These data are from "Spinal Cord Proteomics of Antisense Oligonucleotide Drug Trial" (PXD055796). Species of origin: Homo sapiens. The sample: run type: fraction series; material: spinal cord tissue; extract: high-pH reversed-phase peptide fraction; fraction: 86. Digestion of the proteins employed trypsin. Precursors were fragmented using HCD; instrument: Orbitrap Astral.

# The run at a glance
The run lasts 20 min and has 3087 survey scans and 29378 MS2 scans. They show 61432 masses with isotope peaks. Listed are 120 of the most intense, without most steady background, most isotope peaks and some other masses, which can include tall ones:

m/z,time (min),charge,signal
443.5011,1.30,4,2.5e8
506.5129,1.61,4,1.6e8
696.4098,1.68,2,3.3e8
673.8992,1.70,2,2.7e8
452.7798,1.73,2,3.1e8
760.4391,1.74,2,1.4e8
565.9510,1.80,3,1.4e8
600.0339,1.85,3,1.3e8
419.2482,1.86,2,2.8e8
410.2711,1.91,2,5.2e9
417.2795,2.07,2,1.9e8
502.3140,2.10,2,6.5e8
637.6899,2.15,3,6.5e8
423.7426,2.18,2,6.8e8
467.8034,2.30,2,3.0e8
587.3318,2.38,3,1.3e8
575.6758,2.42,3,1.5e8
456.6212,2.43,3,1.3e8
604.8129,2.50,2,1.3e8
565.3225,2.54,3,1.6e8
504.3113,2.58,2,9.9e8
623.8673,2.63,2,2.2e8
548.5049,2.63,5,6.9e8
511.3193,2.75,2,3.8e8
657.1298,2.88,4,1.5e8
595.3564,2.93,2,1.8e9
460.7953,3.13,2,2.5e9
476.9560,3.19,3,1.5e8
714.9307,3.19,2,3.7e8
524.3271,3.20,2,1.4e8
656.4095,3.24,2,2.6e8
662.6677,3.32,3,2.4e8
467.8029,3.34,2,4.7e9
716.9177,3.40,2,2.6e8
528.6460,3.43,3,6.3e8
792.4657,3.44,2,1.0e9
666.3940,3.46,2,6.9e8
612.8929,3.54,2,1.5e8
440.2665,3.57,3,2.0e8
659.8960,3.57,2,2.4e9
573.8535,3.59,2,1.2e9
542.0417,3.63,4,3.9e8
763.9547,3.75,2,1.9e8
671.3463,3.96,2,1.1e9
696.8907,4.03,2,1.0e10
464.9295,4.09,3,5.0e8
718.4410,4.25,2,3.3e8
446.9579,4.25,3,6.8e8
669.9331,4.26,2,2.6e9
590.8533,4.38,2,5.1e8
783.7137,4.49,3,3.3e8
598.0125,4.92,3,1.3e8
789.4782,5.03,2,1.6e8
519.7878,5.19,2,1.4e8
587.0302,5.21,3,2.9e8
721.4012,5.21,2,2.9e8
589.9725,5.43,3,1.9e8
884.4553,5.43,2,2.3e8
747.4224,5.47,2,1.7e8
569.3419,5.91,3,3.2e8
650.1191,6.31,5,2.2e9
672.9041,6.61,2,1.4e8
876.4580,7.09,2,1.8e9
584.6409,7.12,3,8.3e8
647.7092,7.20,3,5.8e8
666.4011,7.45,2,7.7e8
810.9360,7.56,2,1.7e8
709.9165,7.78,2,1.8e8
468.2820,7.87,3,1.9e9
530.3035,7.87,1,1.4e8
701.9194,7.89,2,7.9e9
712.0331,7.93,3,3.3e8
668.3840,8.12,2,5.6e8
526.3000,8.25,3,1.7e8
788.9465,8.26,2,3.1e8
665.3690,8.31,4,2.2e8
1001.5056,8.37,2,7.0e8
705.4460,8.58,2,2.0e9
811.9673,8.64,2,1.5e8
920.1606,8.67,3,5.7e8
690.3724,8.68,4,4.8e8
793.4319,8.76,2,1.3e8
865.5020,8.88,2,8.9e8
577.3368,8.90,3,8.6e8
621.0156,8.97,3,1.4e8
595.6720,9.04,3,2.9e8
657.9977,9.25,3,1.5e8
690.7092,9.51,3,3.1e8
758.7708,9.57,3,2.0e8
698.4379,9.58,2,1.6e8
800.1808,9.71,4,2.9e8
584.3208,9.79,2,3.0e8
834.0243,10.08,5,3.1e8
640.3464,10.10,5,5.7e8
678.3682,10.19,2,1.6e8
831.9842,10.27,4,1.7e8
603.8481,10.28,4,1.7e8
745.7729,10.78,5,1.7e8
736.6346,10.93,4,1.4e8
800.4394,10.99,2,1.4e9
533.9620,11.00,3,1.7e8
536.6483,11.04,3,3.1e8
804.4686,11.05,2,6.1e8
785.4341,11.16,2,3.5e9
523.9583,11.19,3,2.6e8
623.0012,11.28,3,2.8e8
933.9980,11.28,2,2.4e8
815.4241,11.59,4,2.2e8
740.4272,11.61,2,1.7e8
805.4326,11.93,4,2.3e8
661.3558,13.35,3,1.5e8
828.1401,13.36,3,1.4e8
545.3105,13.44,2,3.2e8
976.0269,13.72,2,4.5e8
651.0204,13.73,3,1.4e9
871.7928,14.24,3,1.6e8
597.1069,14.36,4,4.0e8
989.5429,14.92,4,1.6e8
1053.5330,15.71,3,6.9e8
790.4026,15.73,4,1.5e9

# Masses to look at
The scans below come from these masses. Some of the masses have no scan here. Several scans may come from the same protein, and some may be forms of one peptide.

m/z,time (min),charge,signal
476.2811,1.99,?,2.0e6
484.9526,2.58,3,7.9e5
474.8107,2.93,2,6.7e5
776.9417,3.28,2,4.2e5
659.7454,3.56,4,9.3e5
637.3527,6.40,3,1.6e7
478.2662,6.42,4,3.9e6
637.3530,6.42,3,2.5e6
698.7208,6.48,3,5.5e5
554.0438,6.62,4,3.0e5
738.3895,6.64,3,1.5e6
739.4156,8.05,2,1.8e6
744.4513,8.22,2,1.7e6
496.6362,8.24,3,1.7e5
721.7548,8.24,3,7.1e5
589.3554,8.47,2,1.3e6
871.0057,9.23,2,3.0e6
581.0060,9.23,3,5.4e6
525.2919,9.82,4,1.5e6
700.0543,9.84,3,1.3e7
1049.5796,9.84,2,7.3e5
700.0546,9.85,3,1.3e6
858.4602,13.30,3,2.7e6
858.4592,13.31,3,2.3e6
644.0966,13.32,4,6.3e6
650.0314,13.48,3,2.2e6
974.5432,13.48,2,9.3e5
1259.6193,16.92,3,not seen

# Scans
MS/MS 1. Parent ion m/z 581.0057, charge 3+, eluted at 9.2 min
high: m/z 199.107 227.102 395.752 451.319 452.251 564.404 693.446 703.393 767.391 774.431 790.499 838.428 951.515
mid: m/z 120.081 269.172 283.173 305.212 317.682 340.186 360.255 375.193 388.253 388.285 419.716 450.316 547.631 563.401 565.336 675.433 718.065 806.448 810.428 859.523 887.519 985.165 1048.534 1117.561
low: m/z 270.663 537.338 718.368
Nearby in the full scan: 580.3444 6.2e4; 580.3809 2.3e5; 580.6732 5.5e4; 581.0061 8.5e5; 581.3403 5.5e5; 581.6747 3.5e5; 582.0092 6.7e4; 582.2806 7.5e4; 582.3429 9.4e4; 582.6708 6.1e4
Proposed peptide: (tmtpro)-M(ox)ISDAIPELK(tmtpro) [99%]
Protein: Malate dehydrogenase, mitochondrial (MDH2, P40926)
Fragment ions: internal PE-CO 199.107; internal PE 227.102; cleaved tag 305.212; internal IPE 340.186; y4++ 395.752; y1 451.319; b1 452.251; a2 537.338; y2 564.404; b2 565.336; y3-H2O 675.433; y3 693.446; b4-CH4SO 703.393; b4 767.391; b5-CH4SO 774.431; y4 790.499; b5 838.428; b6-CH4SO 887.519; b6 951.515

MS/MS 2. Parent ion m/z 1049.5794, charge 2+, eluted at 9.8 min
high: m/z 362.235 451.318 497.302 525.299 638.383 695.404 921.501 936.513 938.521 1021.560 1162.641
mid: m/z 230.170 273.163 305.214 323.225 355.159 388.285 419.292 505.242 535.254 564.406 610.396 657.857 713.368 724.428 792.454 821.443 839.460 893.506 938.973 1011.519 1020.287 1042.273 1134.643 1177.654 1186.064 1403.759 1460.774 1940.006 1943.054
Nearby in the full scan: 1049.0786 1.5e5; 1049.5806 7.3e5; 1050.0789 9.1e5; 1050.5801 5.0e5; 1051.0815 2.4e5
Proposed peptide: (tmtpro)-GYLGPEQLPDC(cam)LK(tmtpro) [99%]
Protein: Malate dehydrogenase, mitochondrial (MDH2, P40926)
Fragment ions: cleaved tag 305.214; internal PEQ 355.159; b1 362.235; y1 451.318; a2 497.302; b2 525.299; y2 564.406; b3 638.383; b4 695.404; y3 724.428; b5 792.454; y4-H2O 821.443; y4 839.460; a6 893.506; b6 921.501; y5 936.513; a8 1134.643; b8 1162.641; y7 1177.654; y9 1403.759; y10 1460.774

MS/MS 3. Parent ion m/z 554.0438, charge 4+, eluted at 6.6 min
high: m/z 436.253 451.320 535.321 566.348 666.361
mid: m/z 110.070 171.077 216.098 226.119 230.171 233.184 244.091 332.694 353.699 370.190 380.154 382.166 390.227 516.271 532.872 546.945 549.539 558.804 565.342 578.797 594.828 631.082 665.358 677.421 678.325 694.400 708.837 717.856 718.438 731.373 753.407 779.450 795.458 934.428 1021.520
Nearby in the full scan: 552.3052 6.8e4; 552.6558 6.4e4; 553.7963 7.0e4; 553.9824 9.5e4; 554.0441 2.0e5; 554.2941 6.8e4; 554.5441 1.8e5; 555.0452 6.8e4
Proposed peptide: (tmtpro)-MVMIQDGPQNTGADK(tmtpro) [99%]
Protein: Far upstream element-binding protein 1 (FUBP1, Q96AE4)
Fragment ions: internal NT 216.098; internal PQ 226.119; internal QD 244.091; b1 436.253; y1 451.320; b2 535.321; parent-H2O++++ 549.539; y8-H2O++ 558.804; y2 566.348; b3 666.361; y4 694.400; y11++ 717.856; b4 779.450; y5 795.458

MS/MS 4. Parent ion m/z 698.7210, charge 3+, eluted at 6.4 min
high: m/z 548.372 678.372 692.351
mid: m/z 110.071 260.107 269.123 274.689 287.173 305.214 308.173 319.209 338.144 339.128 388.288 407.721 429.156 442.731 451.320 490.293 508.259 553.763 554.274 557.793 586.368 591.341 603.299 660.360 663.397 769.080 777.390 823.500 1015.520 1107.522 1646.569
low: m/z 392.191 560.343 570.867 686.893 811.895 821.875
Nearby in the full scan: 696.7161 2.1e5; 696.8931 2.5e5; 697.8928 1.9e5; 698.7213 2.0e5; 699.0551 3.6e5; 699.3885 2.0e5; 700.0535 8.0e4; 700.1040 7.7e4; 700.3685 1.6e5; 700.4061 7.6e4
Proposed peptide: (tmtpro)-GQTSPGNC(cam)VLLDPK(tmtpro) [99%]
Protein: Lymphocyte antigen 75 (LY75, O60449)
Fragment ions: internal C(cam)V 260.107; internal PGN 269.123; y2++ 274.689; cleaved tag 305.214; internal PGNC(cam) 429.156; y1 451.320; b2 490.293; y2 548.372; b3 591.341; y9++ 660.360; y3 663.397; b4 678.372

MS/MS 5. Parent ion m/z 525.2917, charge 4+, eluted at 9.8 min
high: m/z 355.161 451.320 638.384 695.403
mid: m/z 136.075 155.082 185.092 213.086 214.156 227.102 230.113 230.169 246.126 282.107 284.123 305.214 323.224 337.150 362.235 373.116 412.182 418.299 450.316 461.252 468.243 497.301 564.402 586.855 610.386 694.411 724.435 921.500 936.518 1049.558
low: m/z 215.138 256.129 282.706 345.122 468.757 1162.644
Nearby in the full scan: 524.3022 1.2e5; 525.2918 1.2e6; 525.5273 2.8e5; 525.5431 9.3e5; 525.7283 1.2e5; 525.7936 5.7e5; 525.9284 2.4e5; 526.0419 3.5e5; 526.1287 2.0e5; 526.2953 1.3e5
The same neutral mass as scan 2, in a different charge state and at about the same time. The peaks in common include scan 2's b3, b4, b6, b8, y1, y2, y3 and y5.
Proposed peptide: (tmtpro)-GYLGPEQLPDC(cam)LK(tmtpro) [99%]
Protein: Malate dehydrogenase, mitochondrial (MDH2, P40926)
Fragment ions: immonium Y 136.075; internal GP 155.082; internal PD-CO 185.092; internal PD 213.086; internal PE 227.102; y2++ 282.706; internal GPE 284.123; cleaved tag 305.214; internal PEQ-H2O 337.150; internal PEQ 355.161; b1 362.235; internal PDC(cam) 373.116; internal GPEQ 412.182; y1 451.320; internal PEQL 468.243; y5++ 468.757; a2 497.301; y2 564.402; a3 610.386; b3 638.384; b4 695.403; y3 724.435; b6 921.500; y5 936.518; b7 1049.558; b8 1162.644

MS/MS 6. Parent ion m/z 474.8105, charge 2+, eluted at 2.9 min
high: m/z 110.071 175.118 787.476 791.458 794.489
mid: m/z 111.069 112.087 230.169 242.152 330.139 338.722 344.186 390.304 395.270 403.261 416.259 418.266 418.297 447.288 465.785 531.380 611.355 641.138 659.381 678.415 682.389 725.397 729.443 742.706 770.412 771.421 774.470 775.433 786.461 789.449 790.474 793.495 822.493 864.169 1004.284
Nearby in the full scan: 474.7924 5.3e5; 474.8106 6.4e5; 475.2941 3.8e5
Proposed peptide: no confident match

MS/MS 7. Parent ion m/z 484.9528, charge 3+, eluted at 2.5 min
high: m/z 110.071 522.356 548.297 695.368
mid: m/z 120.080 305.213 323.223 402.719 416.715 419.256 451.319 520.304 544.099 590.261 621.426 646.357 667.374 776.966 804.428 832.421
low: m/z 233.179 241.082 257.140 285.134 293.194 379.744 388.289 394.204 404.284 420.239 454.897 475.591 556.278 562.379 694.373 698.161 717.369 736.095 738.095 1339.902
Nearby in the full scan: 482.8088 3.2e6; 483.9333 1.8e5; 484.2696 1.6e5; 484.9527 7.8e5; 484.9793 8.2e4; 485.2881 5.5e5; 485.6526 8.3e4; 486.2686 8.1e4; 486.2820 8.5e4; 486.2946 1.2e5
Proposed peptide: (tmtpro)-NEFHVAK(tmtpro) [99%]
Protein: Tectonin beta-propeller repeat-containing protein 2 (TECPR2, O15040)
Fragment ions: immonium H 110.071; immonium F 120.080; internal FH-CO 257.140; internal FH 285.134; cleaved tag 305.213; y4++ 379.744; b4++ 416.715; b1 419.256; y1 451.319; a2 520.304; y2 522.356; b2 548.297; y3 621.426; a3 667.374; b3 695.368; a4 804.428; b4 832.421

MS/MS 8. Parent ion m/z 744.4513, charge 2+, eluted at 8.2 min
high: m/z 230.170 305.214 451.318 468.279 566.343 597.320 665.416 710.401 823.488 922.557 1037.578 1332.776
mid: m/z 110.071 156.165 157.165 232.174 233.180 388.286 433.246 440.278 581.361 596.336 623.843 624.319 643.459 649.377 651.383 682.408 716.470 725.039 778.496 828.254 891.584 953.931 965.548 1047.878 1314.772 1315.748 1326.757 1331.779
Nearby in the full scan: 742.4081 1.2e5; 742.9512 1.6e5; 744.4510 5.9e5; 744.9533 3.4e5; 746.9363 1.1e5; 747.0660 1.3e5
Proposed peptide: (tmtpro)-YELIVDK(tmtpro) [99%]
Protein: Laminin subunit alpha-4 (LAMA4, Q16363)
Fragment ions: cleaved tag 305.214; a1 440.278; y1 451.318; b1 468.279; y2 566.343; b2 597.320; y3 665.416; a3 682.408; b3 710.401; y4 778.496; b4 823.488; y5 891.584; b5 922.557; b6 1037.578

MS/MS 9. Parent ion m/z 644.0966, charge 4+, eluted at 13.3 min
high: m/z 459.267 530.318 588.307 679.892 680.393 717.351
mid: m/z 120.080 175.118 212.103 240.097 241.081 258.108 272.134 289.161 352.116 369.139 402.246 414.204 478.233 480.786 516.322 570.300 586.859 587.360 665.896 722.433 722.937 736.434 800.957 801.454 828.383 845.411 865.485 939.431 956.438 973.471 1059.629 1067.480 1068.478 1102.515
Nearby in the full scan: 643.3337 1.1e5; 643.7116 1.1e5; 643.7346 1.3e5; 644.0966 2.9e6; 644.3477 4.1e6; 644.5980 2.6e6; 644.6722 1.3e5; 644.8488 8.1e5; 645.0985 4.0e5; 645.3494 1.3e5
Proposed peptide: (tmtpro)-RTPMGIVLDALEQQEEGINR [99%]
Protein: PRA1 family protein 3 (ARL6IP5, O75915)
Fragment ions: y1 175.118; internal EQ-H2O 240.097; internal EQ 258.108; y2-NH3 272.134; y2 289.161; y3 402.246; y7-H2O++ 414.204; y4 459.267; y8-H2O++ 478.233; b6++ 480.786; b7++ 530.318; y5-H2O 570.300; b8++ 586.859; b8++ isotope 587.360; y5 588.307; b10++ 679.892; b10++ isotope 680.393; y6 717.351; b11++ 736.434; b12++ 800.957; y7-NH3 828.383; y7 845.411; y8-NH3 956.438; y8 973.471; b7 1059.629; y9 1102.515

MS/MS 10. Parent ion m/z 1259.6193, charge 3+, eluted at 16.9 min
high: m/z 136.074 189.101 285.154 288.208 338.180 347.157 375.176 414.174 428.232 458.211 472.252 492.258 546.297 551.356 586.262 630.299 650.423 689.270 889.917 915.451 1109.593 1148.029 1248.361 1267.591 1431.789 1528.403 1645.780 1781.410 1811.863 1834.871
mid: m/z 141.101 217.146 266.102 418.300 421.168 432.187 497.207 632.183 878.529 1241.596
Proposed peptide: (tmtpro)-FVVLDDDYIGDEFIGQYTIPFEC(cam)LQPGYR with an M+3 precursor [55%]
Protein: Inactive phospholipase C-like protein 1 (PLCL1, Q15111), if the peptide is right
Fragment ions: immonium Y 136.074; y2 338.180; y4 492.258; b2 551.356; b3 650.423; b5 878.529; y15-NH3 1811.863

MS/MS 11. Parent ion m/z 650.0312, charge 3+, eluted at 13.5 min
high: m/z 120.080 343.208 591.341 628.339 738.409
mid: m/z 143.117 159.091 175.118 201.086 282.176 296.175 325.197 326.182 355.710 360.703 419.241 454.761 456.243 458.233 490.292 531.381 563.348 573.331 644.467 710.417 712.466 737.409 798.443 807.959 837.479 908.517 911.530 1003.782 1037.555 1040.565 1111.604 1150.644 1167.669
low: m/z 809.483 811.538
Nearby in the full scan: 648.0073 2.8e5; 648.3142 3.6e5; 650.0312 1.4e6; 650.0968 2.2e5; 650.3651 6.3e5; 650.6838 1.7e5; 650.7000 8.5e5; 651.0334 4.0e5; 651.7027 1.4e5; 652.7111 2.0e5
Proposed peptide: (tmtpro)-ANTFVAELK(ac)GLDPAR [90%]
Protein: Malate dehydrogenase, mitochondrial (MDH2, P40926)
Fragment ions: immonium F 120.080; immonium K(ac) 143.117; y1 175.118; internal AE 201.086; y3-H2O 325.197; y3-NH3 326.182; y3 343.208; internal K(ac)GLD 456.243; y4 458.233; b2 490.292; a3 563.348; b3-H2O 573.331; b3 591.341; y6 628.339; a4 710.417; b11-NH3++ 737.409; b4 738.409; y7 798.443; a5 809.483; b5 837.479; b6 908.517; y8 911.530; b7 1037.555; y9 1040.565; y10 1111.604; b8 1150.644

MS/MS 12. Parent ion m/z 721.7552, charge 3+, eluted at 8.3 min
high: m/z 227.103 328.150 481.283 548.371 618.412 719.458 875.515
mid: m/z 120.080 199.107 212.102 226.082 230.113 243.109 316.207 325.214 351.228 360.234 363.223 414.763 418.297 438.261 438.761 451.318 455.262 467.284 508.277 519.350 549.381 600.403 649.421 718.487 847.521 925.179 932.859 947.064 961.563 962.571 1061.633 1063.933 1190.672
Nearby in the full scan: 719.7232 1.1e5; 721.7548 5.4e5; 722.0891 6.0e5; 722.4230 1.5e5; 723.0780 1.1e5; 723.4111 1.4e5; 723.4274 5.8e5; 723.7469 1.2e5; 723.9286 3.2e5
Proposed peptide: (tmtpro)-LTVTQNVEVPETPK(tmtpro) [99%]
Protein: Melanoma-associated antigen D2 (MAGED2, Q9UNF1)
Fragment ions: internal TP 199.107; internal TQ-H2O 212.102; internal PE 227.103; internal TQ 230.113; internal QN 243.109; y3-H2O++ 316.207; y3++ 325.214; internal PET 328.150; b1 418.297; y5++ 438.261; y1 451.318; b2 519.350; y2 548.371; b3-H2O 600.403; b3 618.412; y3 649.421; b4 719.458; b5 847.521; y5 875.515; b6 961.563

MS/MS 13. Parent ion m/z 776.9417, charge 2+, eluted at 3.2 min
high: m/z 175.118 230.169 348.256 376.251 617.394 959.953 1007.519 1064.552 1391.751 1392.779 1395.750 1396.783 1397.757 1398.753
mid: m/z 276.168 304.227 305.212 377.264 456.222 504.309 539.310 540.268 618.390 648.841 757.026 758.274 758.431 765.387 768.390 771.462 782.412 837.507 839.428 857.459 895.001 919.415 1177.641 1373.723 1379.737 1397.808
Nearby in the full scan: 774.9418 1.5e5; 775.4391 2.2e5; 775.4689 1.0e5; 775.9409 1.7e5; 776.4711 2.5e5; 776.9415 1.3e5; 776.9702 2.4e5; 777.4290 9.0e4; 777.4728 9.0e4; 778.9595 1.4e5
Proposed peptide: unidentified

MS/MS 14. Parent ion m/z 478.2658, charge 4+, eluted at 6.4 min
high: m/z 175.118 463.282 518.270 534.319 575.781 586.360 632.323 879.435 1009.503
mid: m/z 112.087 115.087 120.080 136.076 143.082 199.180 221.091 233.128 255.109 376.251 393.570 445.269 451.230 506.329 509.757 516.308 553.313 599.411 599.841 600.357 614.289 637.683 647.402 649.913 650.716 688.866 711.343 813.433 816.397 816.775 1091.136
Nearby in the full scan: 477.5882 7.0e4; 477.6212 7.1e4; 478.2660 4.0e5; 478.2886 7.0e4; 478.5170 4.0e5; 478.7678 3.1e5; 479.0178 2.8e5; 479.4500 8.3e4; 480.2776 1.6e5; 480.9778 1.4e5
Proposed peptide: (tmtpro)-ASALIDRPAPYFER [99%]
Protein: Band 4.1-like protein 3 (EPB41L3, Q9Y2J2)
Fragment ions: immonium R-NH3 112.087; immonium F 120.080; immonium Y 136.076; y1 175.118; b1 376.251; b2-H2O 445.269; y3 451.230; b2 463.282; a3 506.329; y8-NH3++ 509.757; b7++ 516.308; y8++ 518.270; b3 534.319; y9++ 575.781; b9++ 600.357; y4 614.289; y10++ 632.323; b4 647.402; y11++ 688.866; y5 711.343; y7 879.435

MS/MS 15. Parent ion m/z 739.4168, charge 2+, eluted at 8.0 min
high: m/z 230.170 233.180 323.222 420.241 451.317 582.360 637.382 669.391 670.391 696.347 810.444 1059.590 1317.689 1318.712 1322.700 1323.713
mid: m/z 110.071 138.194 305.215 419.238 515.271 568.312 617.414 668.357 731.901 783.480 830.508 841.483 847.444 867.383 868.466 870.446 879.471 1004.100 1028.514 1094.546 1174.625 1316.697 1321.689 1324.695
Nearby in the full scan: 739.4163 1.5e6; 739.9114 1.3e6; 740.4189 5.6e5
Proposed peptide: (tmtpro)-DFELSMK(tmtpro) [98%]
Protein: Inactive phospholipase C-like protein 1 (PLCL1, Q15111)
Fragment ions: cleaved tag 305.215; b1 420.241; y1 451.317; y2 582.360; a3 668.357; y3 669.391; b3 696.347

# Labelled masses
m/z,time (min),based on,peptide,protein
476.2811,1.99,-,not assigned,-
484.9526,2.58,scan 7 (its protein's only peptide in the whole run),(tmtpro)-NEFHVAK(tmtpro),TECPR2 (rests on one peptide)
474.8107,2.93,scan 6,not assigned,-
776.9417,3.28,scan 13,not assigned,-
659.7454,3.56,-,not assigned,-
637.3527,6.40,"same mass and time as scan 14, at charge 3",(tmtpro)-ASALIDRPAPYFER,EPB41L3
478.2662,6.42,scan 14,(tmtpro)-ASALIDRPAPYFER,EPB41L3
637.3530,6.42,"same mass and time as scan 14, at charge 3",(tmtpro)-ASALIDRPAPYFER,EPB41L3
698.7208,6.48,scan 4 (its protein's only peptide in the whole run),(tmtpro)-GQTSPGNC(cam)VLLDPK(tmtpro),LY75 (rests on one peptide)
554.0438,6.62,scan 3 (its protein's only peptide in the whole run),(tmtpro)-MVMIQDGPQNTGADK(tmtpro),FUBP1 (rests on one peptide)
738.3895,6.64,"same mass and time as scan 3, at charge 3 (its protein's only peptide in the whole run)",(tmtpro)-MVMIQDGPQNTGADK(tmtpro),FUBP1 (rests on one peptide)
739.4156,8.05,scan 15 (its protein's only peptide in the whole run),(tmtpro)-DFELSMK(tmtpro),PLCL1 (rests on one peptide)
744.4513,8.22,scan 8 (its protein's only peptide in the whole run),(tmtpro)-YELIVDK(tmtpro),LAMA4 (rests on one peptide)
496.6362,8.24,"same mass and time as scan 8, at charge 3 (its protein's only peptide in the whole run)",(tmtpro)-YELIVDK(tmtpro),LAMA4 (rests on one peptide)
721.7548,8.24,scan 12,(tmtpro)-LTVTQNVEVPETPK(tmtpro),MAGED2
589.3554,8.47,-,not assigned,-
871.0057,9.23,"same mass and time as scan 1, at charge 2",(tmtpro)-M(ox)ISDAIPELK(tmtpro),MDH2
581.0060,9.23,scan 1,(tmtpro)-M(ox)ISDAIPELK(tmtpro),MDH2
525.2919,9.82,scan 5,(tmtpro)-GYLGPEQLPDC(cam)LK(tmtpro),MDH2
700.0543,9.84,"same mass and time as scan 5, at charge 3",(tmtpro)-GYLGPEQLPDC(cam)LK(tmtpro),MDH2
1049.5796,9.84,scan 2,(tmtpro)-GYLGPEQLPDC(cam)LK(tmtpro),MDH2
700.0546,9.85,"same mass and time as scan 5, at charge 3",(tmtpro)-GYLGPEQLPDC(cam)LK(tmtpro),MDH2
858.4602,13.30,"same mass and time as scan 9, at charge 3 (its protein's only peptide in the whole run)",(tmtpro)-RTPMGIVLDALEQQEEGINR,ARL6IP5 (rests on one peptide)
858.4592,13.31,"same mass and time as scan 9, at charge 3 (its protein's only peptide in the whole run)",(tmtpro)-RTPMGIVLDALEQQEEGINR,ARL6IP5 (rests on one peptide)
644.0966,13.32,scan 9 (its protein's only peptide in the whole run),(tmtpro)-RTPMGIVLDALEQQEEGINR,ARL6IP5 (rests on one peptide)
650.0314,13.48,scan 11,(tmtpro)-ANTFVAELK(ac)GLDPAR,MDH2
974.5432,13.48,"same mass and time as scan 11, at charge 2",(tmtpro)-ANTFVAELK(ac)GLDPAR,MDH2
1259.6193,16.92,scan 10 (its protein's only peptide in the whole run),(tmtpro)-FVVLDDDYIGDEFIGQYTIPFEC(cam)LQPGYR with an M+3 precursor (uncertain),"PLCL1, if the peptide is right (rests on one peptide)"

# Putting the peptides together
- Scans 1, 2, 5 and 11: 3 peptides of Malate dehydrogenase, mitochondrial (MDH2, P40926). These scans cover residues 79-91, 177-191 and 315-324 of its 338 residues.